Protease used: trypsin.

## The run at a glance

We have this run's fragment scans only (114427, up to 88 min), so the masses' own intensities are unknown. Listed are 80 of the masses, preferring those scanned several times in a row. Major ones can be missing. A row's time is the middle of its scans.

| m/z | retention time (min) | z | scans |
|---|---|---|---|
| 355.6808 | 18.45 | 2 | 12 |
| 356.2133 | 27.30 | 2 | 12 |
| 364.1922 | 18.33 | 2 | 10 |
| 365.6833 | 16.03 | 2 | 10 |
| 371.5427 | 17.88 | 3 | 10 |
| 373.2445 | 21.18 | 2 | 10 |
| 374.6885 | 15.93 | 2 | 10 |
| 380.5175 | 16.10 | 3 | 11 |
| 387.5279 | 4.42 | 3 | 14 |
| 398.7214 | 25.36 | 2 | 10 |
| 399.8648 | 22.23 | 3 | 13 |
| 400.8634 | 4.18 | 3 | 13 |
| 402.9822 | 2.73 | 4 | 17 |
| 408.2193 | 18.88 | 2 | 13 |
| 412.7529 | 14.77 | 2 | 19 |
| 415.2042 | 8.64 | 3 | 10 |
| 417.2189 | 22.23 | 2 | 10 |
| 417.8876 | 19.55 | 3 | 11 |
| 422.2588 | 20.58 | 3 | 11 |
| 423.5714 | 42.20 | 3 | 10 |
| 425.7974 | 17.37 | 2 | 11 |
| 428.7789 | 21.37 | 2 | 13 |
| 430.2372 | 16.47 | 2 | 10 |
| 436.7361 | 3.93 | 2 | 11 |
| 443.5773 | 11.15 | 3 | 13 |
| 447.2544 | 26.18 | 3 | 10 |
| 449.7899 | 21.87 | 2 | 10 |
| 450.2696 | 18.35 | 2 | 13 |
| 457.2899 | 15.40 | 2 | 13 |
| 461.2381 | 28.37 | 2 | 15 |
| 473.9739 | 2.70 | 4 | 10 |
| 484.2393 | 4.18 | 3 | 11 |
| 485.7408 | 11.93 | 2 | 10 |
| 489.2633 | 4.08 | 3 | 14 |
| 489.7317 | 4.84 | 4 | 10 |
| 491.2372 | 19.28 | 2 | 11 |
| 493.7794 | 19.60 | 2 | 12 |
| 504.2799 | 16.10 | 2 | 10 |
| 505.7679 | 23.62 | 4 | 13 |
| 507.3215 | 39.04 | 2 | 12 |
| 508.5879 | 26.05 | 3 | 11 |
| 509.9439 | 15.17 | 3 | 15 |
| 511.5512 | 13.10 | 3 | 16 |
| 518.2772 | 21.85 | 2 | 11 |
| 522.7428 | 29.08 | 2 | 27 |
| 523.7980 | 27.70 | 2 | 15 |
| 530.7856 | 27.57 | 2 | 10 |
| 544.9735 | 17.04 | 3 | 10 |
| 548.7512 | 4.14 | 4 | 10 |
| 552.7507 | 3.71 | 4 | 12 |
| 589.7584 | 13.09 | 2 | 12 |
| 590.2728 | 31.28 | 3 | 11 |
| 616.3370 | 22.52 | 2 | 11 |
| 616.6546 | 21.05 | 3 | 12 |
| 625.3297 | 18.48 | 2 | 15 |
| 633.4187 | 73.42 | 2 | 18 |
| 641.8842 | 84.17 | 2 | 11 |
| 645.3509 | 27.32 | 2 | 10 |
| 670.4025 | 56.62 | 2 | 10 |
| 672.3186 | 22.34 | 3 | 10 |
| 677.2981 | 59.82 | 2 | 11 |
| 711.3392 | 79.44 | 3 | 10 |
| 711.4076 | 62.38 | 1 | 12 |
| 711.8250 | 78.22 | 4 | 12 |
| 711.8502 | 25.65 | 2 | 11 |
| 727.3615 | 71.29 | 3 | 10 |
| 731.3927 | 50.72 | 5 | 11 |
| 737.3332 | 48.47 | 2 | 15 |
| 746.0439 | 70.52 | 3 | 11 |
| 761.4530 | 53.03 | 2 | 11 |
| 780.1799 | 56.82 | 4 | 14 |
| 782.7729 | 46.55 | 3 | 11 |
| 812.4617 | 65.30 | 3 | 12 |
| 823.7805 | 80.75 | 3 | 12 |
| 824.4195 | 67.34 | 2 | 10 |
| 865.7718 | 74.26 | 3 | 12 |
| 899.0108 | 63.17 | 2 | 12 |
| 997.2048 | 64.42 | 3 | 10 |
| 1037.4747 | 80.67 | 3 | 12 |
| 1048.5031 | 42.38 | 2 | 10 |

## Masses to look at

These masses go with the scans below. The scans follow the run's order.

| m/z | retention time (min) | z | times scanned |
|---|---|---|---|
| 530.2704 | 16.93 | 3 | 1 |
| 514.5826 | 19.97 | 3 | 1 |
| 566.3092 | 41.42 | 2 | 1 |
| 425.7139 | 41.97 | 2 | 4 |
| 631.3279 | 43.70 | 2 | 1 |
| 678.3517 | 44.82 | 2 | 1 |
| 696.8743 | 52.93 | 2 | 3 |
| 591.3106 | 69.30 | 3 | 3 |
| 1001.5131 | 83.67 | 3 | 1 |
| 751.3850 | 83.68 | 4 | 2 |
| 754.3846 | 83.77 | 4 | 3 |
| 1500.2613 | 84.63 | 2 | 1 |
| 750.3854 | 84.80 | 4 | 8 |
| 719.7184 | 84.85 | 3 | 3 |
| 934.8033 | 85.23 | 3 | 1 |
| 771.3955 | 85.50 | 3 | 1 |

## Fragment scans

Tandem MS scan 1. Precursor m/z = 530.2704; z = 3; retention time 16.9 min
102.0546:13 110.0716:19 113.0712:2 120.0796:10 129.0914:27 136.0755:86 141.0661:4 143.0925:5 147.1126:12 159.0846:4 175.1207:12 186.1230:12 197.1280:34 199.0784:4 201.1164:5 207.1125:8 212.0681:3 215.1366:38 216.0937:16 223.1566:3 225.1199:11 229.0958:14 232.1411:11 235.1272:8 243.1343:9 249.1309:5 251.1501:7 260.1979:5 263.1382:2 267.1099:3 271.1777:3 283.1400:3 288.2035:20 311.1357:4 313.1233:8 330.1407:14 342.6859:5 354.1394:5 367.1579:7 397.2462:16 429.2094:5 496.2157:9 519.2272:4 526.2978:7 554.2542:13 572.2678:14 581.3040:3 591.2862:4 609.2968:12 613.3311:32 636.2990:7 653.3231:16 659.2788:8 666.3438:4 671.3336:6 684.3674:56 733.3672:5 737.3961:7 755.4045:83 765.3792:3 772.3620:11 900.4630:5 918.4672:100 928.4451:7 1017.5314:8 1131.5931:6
Peak annotations: 147.1126 [y1 +K], 260.1979 [y2 +L], 526.2978 [y4 +EH], 613.3311 [y5 +S], 684.3674 [y6 +A], 342.6859 [y6²⁺], 755.4045 [y7 +A], 918.4672 [y8 +Y], 1017.5314 [y9 +V], 243.1343 [b2 +EL], 572.2678 [b5 +TNN], 671.3336 [b6 +V], 737.3961 [y7-H2O], 900.4630 [y8-H2O], 225.1199 [b2-H2O], 554.2542 [b5-H2O], 653.3231 [b6-H2O], 102.0546 [a1], 215.1366 [a2], 223.1566 [HL-CO internal], 251.1501 [HL internal], 263.1382 [VY internal], 267.1099 [EH internal], 330.1407 [TNN internal], 354.1394 [SEH internal], 429.2094 [TNNV internal], 110.0716 [imm H], 136.0755 [imm Y]
Proposed sequence: ELTNNVYAASEHLK (0.99)

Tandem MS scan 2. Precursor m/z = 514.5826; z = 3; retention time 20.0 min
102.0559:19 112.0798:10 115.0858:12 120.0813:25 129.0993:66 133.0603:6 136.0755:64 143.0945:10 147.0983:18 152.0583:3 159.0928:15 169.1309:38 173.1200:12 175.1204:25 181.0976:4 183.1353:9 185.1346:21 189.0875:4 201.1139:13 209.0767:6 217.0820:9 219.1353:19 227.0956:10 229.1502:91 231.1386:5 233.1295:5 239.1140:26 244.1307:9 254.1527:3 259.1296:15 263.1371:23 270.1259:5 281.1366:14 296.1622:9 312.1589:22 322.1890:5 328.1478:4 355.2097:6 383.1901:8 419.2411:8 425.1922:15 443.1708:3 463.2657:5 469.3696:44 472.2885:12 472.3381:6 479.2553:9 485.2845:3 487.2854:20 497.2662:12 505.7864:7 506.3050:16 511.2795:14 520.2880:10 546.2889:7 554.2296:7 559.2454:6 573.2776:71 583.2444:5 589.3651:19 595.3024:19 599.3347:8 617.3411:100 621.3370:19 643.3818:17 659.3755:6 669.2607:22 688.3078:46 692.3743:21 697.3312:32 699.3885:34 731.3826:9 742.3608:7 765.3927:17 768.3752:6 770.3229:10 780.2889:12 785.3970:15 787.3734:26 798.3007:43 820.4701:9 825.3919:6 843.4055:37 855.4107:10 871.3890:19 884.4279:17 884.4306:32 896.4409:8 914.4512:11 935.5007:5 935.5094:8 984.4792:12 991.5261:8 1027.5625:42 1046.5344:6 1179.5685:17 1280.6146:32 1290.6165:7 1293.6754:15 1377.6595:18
Peak annotations: 175.1204 [y1 +R], 322.1890 [y2 +F], 506.3050 [y4 +AI], 621.3370 [y5 +D], 692.3743 [y6 +A], 820.4701 [y7 +K], 935.5007 [y8 +D], 1179.5685 [y10 +DE], 1280.6146 [y11 +T], 1377.6595 [y12 +P], 425.1922 [b7²⁺], 1046.5344 [y9-H2O], 233.1295 [a2], 102.0559 [imm E], 120.0813 [imm F], 136.0755 [imm Y]
Proposed sequence: YPTDEDKADAIFR picked at isotope +1 (0.99)

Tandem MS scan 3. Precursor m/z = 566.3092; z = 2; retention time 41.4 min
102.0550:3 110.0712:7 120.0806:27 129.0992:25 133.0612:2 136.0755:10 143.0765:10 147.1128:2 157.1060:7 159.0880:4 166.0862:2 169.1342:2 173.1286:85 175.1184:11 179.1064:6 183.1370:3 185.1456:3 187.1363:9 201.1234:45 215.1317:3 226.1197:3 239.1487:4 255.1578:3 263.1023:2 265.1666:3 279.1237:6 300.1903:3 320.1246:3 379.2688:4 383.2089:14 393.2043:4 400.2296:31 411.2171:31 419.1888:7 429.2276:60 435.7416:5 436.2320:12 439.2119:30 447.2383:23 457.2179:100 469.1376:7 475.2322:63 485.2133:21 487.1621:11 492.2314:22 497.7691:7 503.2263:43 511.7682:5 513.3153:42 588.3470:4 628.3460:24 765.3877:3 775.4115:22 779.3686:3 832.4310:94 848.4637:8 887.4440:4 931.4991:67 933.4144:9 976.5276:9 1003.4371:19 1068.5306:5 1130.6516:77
Peak annotations: 175.1184 [y1 +R], 400.2296 [y3 +PQ], 513.3153 [y4 +L], 628.3460 [y5 +D], 775.4115 [y6 +F], 832.4310 [y7 +G], 931.4991 [y8 +V], 201.1234 [b2 +SI], 300.1903 [b3 +V], 383.2089 [y3-NH3], 173.1286 [a2], 320.1246 [GFD internal], 120.0806 [imm F]
Proposed sequence: SIVGFDLPQR (0.99)

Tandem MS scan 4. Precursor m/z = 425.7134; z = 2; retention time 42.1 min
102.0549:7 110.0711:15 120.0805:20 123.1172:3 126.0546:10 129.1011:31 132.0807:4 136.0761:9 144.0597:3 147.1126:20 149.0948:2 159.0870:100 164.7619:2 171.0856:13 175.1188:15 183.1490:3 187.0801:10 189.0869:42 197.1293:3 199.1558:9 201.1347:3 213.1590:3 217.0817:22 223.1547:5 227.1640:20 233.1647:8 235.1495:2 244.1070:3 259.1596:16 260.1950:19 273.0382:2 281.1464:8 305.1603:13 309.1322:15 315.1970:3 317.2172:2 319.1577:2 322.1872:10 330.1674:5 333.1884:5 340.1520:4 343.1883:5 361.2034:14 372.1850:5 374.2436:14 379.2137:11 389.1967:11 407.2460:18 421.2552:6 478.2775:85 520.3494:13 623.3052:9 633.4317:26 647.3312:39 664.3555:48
Peak annotations: -
Proposed sequence: none found

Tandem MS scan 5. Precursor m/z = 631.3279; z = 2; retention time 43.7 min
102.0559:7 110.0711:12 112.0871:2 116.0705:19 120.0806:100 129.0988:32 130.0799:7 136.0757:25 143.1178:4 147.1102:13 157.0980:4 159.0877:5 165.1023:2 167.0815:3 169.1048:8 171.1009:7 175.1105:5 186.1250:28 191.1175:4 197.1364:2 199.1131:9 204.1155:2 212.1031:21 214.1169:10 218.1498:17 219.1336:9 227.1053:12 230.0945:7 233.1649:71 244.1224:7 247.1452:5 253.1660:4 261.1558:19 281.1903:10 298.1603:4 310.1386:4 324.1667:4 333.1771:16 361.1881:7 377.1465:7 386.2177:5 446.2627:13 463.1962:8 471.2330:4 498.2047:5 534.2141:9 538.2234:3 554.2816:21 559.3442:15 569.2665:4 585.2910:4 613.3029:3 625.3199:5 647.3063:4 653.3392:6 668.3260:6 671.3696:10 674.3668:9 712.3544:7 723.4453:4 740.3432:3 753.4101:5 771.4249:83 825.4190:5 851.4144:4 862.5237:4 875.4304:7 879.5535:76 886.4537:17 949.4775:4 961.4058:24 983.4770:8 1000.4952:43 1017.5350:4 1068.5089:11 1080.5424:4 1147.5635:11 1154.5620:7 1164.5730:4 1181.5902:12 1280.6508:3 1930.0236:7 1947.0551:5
Peak annotations: 147.1102 [y1 +K], 218.1498 [y2 +A], 333.1771 [y3 +D], 446.2627 [y4 +L], 559.3442 [y5 +L], 674.3668 [y6 +D], 771.4249 [y7 +P], 386.2177 [y7²⁺], 886.4537 [y8 +D], 1000.4952 [y9 +N], 1147.5635 [y10 +F], 261.1558 [b2 +LF], 753.4101 [y7-H2O], 983.4770 [y9-NH3], 569.2665 [b5-H2O], 233.1649 [a2], 377.1465 [FND internal], 554.2816 [PDLLD internal], 625.3199 [PDLLDA internal], 120.0806 [imm F]
Proposed sequence: LFNDPDLLDAK picked at isotope +1 (0.99)

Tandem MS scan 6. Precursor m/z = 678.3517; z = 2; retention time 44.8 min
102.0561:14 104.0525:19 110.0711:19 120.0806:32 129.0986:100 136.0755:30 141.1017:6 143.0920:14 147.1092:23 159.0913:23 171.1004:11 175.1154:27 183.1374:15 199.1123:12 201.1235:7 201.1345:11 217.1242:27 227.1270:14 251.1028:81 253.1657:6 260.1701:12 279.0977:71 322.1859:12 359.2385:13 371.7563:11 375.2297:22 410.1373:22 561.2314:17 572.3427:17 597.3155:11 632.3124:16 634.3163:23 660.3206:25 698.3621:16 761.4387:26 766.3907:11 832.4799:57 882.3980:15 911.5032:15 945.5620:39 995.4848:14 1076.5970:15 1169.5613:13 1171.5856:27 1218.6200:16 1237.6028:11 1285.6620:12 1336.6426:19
Peak annotations: 761.4387 [y7], 832.4799 [y8 +A], 945.5620 [y9 +L], 1076.5970 [y10 +M], 279.0977 [b2 +DY], 410.1373 [b3 +M], 251.1028 [a2], 102.0561 [imm E], 104.0525 [imm M], 136.0755 [imm Y]
Proposed sequence: DYMLASESVVLK picked at isotope +1 (0.85)

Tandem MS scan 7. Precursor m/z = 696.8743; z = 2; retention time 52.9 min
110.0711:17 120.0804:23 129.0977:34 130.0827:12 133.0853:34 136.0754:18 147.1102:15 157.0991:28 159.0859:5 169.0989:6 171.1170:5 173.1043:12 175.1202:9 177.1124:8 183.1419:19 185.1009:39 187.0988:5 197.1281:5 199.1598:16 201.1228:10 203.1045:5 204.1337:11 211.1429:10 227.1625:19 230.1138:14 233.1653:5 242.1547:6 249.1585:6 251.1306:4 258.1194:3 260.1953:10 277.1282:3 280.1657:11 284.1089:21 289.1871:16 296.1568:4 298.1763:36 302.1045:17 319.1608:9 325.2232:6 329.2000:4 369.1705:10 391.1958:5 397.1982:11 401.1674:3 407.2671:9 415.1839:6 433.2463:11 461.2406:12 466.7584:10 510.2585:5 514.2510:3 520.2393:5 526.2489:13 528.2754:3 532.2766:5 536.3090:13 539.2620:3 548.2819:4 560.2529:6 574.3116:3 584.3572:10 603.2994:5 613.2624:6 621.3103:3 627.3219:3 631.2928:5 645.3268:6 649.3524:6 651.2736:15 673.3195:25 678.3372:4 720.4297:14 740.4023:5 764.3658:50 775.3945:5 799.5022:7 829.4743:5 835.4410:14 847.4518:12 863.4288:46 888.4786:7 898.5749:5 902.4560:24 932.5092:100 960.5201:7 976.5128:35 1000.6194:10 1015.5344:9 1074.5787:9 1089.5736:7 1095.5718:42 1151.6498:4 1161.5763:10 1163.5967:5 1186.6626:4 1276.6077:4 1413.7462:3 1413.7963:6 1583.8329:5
Peak annotations: 147.1102 [y1 +K], 260.1953 [y2 +I], 407.2671 [y3 +F], 536.3090 [y4 +E], 720.4297 [y6 +AI], 932.5092 [y8 +PD], 466.7584 [y8²⁺], 1095.5718 [y9 +Y], 298.1763 [b3 +SPI], 461.2406 [b4 +Y], 673.3195 [b6 +PD], 280.1657 [b3-H2O], 157.0991 [a2], 433.2463 [a4], 645.3268 [a6], 526.2489 [PDAIE internal], 120.0804 [imm F], 136.0754 [imm Y]
Proposed sequence: SPIYPDAIEFIK (0.99)
Probably co-isolated: EGDILVLMESER [z=2] - 175.1202 [y1], 391.1958 [y3], 415.1839 [b4], 520.2393 [y4], 651.2736 [y5], 764.3658 [y6], 863.4288 [y7], 976.5128 [y8]

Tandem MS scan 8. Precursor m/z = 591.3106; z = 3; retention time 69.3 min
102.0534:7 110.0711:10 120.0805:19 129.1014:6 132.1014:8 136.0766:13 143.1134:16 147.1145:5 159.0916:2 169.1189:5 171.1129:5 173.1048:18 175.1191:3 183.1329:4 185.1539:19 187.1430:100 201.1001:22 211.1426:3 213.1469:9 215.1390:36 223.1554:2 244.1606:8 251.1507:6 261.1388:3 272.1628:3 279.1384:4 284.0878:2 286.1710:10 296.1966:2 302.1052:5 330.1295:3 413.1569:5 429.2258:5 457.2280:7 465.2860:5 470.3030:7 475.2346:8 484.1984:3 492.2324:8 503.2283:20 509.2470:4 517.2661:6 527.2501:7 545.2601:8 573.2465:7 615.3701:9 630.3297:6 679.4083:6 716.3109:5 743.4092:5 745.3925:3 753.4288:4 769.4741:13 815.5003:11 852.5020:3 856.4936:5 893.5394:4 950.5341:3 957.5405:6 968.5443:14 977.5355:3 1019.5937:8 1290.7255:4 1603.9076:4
Peak annotations: 132.1014 [y1 +L], 279.1384 [y2 +M[+15.9949]], 630.3297 [y5 +HLT], 743.4092 [y6 +L], 856.4936 [y7 +L], 957.5405 [y8 +T], 215.1390 [b2 +TL], 286.1710 [b3 +A], 716.3109 [b7], 679.4083 [y6-CH4SO], 893.5394 [y8-CH4SO], 187.1430 [a2], 330.1295 [AEE internal], 102.0534 [imm E], 110.0711 [imm H]
Proposed sequence: TLAEEGDVTLLHLTM[+15.9949]L (0.99)

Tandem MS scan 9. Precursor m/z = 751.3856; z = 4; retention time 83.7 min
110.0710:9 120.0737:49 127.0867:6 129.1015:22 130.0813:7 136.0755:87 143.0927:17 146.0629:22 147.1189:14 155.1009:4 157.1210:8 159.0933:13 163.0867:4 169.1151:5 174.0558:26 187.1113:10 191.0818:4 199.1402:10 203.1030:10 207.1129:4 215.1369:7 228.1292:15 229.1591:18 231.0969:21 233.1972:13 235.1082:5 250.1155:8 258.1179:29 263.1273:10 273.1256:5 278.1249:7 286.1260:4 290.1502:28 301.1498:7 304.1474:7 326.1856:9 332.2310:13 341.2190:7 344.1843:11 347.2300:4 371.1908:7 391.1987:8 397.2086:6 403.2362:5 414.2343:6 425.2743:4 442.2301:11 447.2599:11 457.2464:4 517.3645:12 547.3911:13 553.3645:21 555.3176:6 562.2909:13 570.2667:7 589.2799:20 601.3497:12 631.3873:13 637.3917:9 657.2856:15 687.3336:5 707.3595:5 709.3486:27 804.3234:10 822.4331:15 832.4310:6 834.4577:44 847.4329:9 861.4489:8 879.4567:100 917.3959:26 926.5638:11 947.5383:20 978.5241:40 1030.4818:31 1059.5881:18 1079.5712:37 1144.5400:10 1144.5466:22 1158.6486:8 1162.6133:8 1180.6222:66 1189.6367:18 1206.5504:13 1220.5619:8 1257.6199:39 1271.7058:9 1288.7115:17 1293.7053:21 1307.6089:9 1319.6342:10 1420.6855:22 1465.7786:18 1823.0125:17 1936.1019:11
Peak annotations: 332.2310 [y3 +GKK], 447.2599 [y4 +D], 562.2909 [y5 +D], 709.3486 [y6 +F], 822.4331 [y7 +L], 879.4567 [y8 +G], 978.5241 [y9 +V], 1079.5712 [y10 +T], 1180.6222 [y11 +T], 1293.7053 [y12 +L], 290.1502 [b2 +VW[+3.9949]], 403.2362 [b3 +L], 1206.5504 [b10], 1319.6342 [b11 +I], 129.1015 [y1-H2O], 861.4489 [y8-H2O], 1162.6133 [y11-H2O], 301.1498 [DGK internal], 341.2190 [ILN internal], 391.1987 [W[+3.9949]LS internal], 110.0710 [imm H], 136.0755 [imm Y], 159.0933 [imm W]
Proposed sequence: VW[+3.9949]LSFTHDTDILNYLTTVGLFDDGKK (0.85)

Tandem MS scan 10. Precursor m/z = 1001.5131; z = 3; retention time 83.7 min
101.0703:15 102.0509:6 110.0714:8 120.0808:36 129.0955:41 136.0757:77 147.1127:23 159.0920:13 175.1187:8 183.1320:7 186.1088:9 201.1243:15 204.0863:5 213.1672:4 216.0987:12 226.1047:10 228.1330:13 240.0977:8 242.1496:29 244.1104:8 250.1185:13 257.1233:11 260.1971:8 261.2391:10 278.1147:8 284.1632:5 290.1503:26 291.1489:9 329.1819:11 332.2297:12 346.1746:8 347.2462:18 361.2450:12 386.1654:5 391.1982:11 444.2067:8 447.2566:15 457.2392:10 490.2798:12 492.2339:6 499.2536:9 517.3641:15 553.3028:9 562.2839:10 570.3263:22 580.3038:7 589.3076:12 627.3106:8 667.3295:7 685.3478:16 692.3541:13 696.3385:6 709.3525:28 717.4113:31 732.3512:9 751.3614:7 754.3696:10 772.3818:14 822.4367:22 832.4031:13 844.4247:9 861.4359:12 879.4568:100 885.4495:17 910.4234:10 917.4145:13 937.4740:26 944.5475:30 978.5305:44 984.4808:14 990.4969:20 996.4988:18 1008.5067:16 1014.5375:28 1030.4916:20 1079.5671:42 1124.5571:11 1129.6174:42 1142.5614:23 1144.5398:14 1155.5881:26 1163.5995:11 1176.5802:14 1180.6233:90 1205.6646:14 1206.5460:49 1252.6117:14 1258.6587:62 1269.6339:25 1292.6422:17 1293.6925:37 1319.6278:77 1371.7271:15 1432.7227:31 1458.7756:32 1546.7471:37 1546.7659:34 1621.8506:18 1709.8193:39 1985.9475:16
The same neutral mass as scan 9, in a different charge state and at about the same time. Recurring here: scan 9's y4, y5, y6, y7, y8, y9, y10 and y11.
Peak annotations: 147.1127 [y1 +K], 332.2297 [y3 +GK], 447.2566 [y4 +D], 562.2839 [y5 +D], 709.3525 [y6 +F], 822.4367 [y7 +L], 879.4568 [y8 +G], 978.5305 [y9 +V], 1079.5671 [y10 +T], 1180.6233 [y11 +T], 290.1503 [b2 +VW[+3.9949]], 1206.5460 [b10], 1319.6278 [b11 +I], 1432.7227 [b12 +L], 1546.7471 [b13 +N], 1709.8193 [b14 +Y], 346.1746 [y6-H2O²⁺], 1163.5995 [y11-NH3], 1124.5571 [y20-NH3²⁺], 1269.6339 [b22-H2O²⁺], 201.1243 [LS internal], 228.1330 [LN internal], 250.1185 [NY-CO internal], 278.1147 [NY internal], 391.1982 [W[+3.9949]LS internal], 110.0714 [imm H], 120.0808 [imm F], 136.0757 [imm Y], 159.0920 [imm W]
Proposed sequence: VW[+3.9949]LSFTHDTDILNYLTTVGLFDDGKK (0.85)

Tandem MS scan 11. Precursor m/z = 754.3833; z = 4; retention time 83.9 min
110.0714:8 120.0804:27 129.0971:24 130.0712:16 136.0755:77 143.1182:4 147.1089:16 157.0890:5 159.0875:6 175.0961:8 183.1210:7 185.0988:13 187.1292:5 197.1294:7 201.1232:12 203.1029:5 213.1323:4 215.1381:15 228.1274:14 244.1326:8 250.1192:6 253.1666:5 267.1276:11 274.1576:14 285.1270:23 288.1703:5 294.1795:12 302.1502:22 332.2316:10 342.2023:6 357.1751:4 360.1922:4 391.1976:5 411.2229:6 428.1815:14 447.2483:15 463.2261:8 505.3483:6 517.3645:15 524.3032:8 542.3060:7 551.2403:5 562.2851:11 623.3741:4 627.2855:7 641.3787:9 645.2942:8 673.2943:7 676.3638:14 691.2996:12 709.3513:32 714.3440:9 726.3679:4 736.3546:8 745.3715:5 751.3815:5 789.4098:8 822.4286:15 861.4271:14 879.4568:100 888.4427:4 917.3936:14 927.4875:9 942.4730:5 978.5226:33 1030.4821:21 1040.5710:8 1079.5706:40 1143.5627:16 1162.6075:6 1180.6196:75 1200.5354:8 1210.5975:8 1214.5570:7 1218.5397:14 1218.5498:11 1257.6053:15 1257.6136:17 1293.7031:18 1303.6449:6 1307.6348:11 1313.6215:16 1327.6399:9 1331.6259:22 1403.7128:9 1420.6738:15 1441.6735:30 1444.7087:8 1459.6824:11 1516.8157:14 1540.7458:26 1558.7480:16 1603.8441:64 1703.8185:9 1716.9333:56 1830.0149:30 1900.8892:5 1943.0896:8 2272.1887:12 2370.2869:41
Against scan 10, the neutral mass is about 11.99 Da heavier. The peaks in common include scan 10's y3, y5, y6, y7, y8, y9, y10 and y11. Shifted by that mass: scan 10's b10 to 1218.5397, b11 to 1331.6259, b12 to 1444.7087, b13 to 1558.7480.
Peak annotations: 332.2316 [y3 +GKK], 562.2851 [y5 +DD], 709.3513 [y6 +F], 822.4286 [y7 +L], 879.4568 [y8 +G], 978.5226 [y9 +V], 1079.5706 [y10 +T], 1180.6196 [y11 +T], 1293.7031 [y12 +L], 789.4098 [y21³⁺], 302.1502 [b2 +VW[+15.9949]], 1218.5397 [b10], 1331.6259 [b11 +I], 1444.7087 [b12 +L], 1558.7480 [b13 +N], 1162.6075 [y11-H2O], 1200.5354 [b10-H2O], 1313.6215 [b11-H2O], 1540.7458 [b13-H2O], 1703.8185 [b14-H2O], 274.1576 [a2], 197.1294 [LT-H2O internal], 201.1232 [LS internal], 203.1029 [TT internal], 215.1381 [LT internal], 342.2023 [DIL internal], 391.1976 [LNY internal], 110.0714 [imm H], 120.0804 [imm F], 136.0755 [imm Y]
Proposed sequence: VW[+15.9949]LSFTHDTDILNYLTTVGLFDDGKK (0.75)

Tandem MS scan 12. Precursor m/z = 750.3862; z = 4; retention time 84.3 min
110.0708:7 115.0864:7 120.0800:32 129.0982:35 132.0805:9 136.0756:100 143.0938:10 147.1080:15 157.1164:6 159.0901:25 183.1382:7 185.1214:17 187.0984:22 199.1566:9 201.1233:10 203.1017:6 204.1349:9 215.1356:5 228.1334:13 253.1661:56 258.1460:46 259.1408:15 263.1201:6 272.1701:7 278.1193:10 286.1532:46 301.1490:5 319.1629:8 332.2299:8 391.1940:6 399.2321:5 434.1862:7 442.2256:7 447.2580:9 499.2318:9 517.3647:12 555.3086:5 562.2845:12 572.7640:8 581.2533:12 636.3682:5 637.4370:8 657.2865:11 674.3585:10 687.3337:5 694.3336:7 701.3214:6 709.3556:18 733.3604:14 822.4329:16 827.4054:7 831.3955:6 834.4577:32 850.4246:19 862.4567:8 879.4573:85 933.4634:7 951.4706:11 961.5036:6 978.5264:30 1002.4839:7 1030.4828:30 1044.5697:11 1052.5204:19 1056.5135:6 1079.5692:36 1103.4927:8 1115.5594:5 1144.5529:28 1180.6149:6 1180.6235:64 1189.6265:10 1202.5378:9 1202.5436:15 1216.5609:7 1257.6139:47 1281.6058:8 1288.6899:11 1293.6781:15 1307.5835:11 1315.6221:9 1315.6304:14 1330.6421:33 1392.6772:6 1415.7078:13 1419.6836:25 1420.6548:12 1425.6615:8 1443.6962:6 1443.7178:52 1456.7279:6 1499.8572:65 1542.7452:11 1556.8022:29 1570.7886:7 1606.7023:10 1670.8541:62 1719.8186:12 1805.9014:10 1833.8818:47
Compared with scan 9, the neutral mass is about 4.00 Da lighter. Recurring here: scan 9's y4, y5, y6, y7, y8, y9, y10 and y11. Shifted by that mass: that scan's b2 to 286.1532, b3 to 399.2321, b10 to 1202.5436, b11 to 1315.6304.
Peak annotations: 332.2299 [y3 +GKK], 447.2580 [y4 +D], 562.2845 [y5 +D], 709.3556 [y6 +F], 822.4329 [y7 +L], 879.4573 [y8 +G], 978.5264 [y9 +V], 1079.5692 [y10 +T], 1180.6235 [y11 +T], 1570.7886 [y14 +NYL], 286.1532 [b2 +VW], 399.2321 [b3 +L], 1202.5436 [b10], 1315.6304 [b11 +I], 1542.7452 [b13 +LN], 951.4706 [b25³⁺], 961.5036 [y9-NH3], 1002.4839 [b17-NH3²⁺], 258.1460 [TVG internal], 301.1490 [DGK internal], 391.1940 [LNY internal], 110.0708 [imm H], 120.0800 [imm F], 136.0756 [imm Y], 159.0901 [imm W]
Proposed sequence: VWLSFTHDTDILNYLTTVGLFDDGKK (0.99)

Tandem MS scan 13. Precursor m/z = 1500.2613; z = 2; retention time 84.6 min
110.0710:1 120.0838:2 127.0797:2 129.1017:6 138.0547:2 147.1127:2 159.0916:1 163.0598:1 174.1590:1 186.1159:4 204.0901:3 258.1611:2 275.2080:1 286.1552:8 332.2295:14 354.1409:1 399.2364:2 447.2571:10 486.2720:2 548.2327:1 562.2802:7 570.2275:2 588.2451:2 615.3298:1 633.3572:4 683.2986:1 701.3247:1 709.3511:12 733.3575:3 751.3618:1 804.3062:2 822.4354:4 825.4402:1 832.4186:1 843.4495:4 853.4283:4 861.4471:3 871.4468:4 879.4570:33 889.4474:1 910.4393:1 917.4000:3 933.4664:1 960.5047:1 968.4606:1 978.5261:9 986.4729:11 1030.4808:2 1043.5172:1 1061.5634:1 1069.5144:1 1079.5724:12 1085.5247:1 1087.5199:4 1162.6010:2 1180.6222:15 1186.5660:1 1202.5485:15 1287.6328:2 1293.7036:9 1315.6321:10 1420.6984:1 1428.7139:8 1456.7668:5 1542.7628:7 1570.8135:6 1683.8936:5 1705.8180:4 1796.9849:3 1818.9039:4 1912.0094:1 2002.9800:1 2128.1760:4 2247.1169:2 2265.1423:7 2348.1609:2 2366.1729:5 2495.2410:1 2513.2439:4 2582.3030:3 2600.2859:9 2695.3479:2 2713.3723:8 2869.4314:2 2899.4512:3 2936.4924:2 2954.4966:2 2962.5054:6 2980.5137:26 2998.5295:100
Peak annotations: 147.1127 [y1 +K], 275.2080 [y2 +K], 332.2295 [y3 +G], 447.2571 [y4 +D], 562.2802 [y5 +D], 709.3511 [y6 +F], 822.4354 [y7 +L], 879.4570 [y8 +G], 978.5261 [y9 +V], 1079.5724 [y10 +T], 1180.6222 [y11 +T], 1293.7036 [y12 +L], 1456.7668 [y13 +Y], 1570.8135 [y14 +N], 1683.8936 [y15 +L], 1796.9849 [y16 +I], 1912.0094 [y17 +D], 2265.1423 [y20 +HDT], 2366.1729 [y21 +T], 2513.2439 [y22 +F], 2600.2859 [y23 +S], 2713.3723 [y24 +L], 2899.4512 [y25 +W], 286.1552 [b2 +VW], 399.2364 [b3 +L], 486.2720 [b4 +S], 871.4468 [b7 +FTH], 986.4729 [b8 +D], 1087.5199 [b9 +T], 1202.5485 [b10 +D], 1315.6321 [b11 +I], 1428.7139 [b12 +L], 1542.7628 [b13 +N], 1705.8180 [b14 +Y], 1818.9039 [b15 +L], 129.1017 [y1-H2O], 861.4471 [y8-H2O], 1061.5634 [y10-H2O], 1162.6010 [y11-H2O], 2247.1169 [y20-H2O], 2348.1609 [y21-H2O], 2495.2410 [y22-H2O], 2695.3479 [y24-H2O], 615.3298 [b5-H2O], 968.4606 [b8-H2O], 1069.5144 [b9-H2O], 2002.9800 [b17-H2O], 258.1611 [a2], 843.4495 [a7], 1287.6328 [a11], 2998.5295 [p], 354.1409 [THD internal], 110.0710 [imm H], 159.0916 [imm W]
Proposed sequence: VWLSFTHDTDILNYLTTVGLFDDGKK picked at isotope +1 (0.99)

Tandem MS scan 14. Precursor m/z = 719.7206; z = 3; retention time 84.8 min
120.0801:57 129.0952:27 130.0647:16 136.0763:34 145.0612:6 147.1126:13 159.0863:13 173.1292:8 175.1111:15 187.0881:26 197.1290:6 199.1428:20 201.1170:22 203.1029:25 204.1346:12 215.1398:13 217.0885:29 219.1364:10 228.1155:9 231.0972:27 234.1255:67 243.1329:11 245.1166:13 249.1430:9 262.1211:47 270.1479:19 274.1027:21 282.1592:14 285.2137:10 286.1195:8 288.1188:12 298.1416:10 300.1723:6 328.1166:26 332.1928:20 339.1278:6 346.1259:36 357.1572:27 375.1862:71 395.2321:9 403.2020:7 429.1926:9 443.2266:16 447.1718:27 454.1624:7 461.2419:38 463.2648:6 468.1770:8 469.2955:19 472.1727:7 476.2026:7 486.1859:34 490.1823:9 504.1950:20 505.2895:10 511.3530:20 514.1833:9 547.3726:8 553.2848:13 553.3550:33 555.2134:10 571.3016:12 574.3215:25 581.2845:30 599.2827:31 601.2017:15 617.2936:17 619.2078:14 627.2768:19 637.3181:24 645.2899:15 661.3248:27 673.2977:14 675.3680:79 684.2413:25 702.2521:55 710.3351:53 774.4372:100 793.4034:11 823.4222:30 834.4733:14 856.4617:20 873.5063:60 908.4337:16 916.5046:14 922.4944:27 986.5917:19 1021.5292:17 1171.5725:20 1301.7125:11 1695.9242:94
Peak annotations: 147.1126 [y1 +K], 204.1346 [y2 +G], 332.1928 [y3 +Q], 461.2419 [y4 +E], 574.3215 [y5 +I], 675.3680 [y6 +T], 774.4372 [y7 +V], 873.5063 [y8 +V], 986.5917 [y9 +I], 1301.7125 [y12 +GEE], 1695.9242 [y16], 262.1211 [b2 +NF], 856.4617 [b8], 1171.5725 [b11 +GEE], 443.2266 [y4-H2O], 234.1255 [a2], 395.2321 [LSPP internal], 120.0801 [imm F]
Proposed sequence: NFLSPPSIGEEIVVTIEQGK (0.99)

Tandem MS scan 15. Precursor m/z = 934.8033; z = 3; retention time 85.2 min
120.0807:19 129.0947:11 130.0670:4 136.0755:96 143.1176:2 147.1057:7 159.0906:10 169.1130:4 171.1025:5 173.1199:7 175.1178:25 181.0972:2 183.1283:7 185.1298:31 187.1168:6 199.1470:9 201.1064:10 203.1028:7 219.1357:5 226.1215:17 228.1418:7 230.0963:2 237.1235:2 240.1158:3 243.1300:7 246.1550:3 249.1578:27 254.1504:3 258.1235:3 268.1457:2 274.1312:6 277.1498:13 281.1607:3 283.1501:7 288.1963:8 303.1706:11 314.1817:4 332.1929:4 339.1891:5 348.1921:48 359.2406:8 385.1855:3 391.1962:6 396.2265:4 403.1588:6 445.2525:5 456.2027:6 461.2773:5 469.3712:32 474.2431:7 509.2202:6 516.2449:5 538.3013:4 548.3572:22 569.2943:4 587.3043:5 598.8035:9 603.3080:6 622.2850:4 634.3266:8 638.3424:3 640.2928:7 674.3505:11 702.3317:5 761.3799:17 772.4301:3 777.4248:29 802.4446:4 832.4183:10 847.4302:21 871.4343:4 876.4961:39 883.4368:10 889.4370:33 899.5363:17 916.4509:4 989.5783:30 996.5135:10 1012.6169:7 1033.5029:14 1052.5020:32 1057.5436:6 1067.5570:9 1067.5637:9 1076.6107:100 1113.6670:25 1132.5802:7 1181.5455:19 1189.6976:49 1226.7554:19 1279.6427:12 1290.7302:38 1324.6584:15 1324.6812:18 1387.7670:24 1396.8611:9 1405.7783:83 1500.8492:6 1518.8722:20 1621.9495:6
Peak annotations: 175.1178 [y1 +R], 246.1550 [y2 +A], 359.2406 [y3 +I], 603.3080 [y5 +ED], 674.3505 [y6 +A], 761.3799 [y7 +S], 832.4183 [y8 +A], 889.4370 [y9 +G], 1052.5020 [y10 +Y], 1181.5455 [y11 +E], 883.4368 [b9], 996.5135 [b10 +I], 1067.5570 [b11 +A], 1324.6584 [b14 +EAG], 871.4343 [y9-H2O], 136.0755 [imm Y]
Proposed sequence: IIGPNAGEMIAEAGLALEYGASAEDIAR (0.99)

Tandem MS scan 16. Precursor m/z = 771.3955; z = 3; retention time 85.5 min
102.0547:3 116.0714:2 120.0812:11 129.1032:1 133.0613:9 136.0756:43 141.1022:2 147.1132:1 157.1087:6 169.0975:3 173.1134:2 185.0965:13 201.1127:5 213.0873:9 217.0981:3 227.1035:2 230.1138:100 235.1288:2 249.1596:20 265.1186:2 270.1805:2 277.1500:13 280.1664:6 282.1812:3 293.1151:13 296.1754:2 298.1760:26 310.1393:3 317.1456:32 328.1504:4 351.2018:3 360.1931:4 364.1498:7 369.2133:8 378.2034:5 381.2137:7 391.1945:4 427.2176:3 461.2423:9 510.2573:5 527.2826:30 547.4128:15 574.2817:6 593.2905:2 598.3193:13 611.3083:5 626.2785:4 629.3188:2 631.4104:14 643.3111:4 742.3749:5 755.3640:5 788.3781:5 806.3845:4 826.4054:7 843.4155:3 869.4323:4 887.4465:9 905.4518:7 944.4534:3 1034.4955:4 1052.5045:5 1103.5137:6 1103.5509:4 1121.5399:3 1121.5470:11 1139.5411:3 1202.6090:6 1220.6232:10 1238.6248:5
Peak annotations: 133.0613 [y1 +N], 230.1138 [y2 +P], 317.1456 [y3 +S], 527.2826 [y5 +PI], 598.3193 [y6 +A], 277.1500 [b2 +LY], 378.2034 [b3 +T], 806.3845 [b7], 905.4518 [b8 +V], 1139.5411 [b10 +FS], 1238.6248 [b11 +V], 213.0873 [y2-NH3], 510.2573 [y5-NH3], 360.1931 [b3-H2O], 461.2423 [b4-H2O], 788.3781 [b7-H2O], 887.4465 [b8-H2O], 1121.5470 [b10-H2O], 1220.6232 [b11-H2O], 249.1596 [a2], 141.1022 [AP-CO internal], 169.0975 [AP internal], 227.1035 [PE internal], 265.1186 [YT internal], 280.1664 [PIS-H2O internal], 282.1812 [LAP internal], 293.1151 [YE internal], 298.1760 [PIS internal], 310.1393 [TPE-H2O internal], 328.1504 [TPE internal], 364.1498 [YEA internal], 369.2133 [APIS internal], 427.2176 [PETV internal], 102.0547 [imm E], 120.0812 [imm F], 136.0756 [imm Y]
Proposed sequence: LYTTPETVFSVYEALAPISPN (0.99)

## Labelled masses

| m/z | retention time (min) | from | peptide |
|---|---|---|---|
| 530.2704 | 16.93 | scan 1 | ELTNNVYAASEHLK |
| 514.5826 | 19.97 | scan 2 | YPTDEDKADAIFR picked at isotope +1 |
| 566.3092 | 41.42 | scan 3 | SIVGFDLPQR |
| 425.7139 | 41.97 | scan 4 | not assigned |
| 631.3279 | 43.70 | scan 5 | LFNDPDLLDAK picked at isotope +1 |
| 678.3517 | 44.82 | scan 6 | DYMLASESVVLK picked at isotope +1 |
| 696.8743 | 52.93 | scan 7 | SPIYPDAIEFIK |
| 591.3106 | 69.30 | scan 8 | TLAEEGDVTLLHLTM[+15.9949]L |
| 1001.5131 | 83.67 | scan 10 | VW[+3.9949]LSFTHDTDILNYLTTVGLFDDGKK |
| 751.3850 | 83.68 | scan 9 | VW[+3.9949]LSFTHDTDILNYLTTVGLFDDGKK |
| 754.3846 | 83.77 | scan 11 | VW[+15.9949]LSFTHDTDILNYLTTVGLFDDGKK (uncertain) |
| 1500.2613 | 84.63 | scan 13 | VWLSFTHDTDILNYLTTVGLFDDGKK picked at isotope +1 |
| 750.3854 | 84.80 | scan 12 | VWLSFTHDTDILNYLTTVGLFDDGKK |
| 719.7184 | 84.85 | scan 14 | NFLSPPSIGEEIVVTIEQGK |
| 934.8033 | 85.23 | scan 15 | IIGPNAGEMIAEAGLALEYGASAEDIAR |
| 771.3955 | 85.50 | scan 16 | LYTTPETVFSVYEALAPISPN |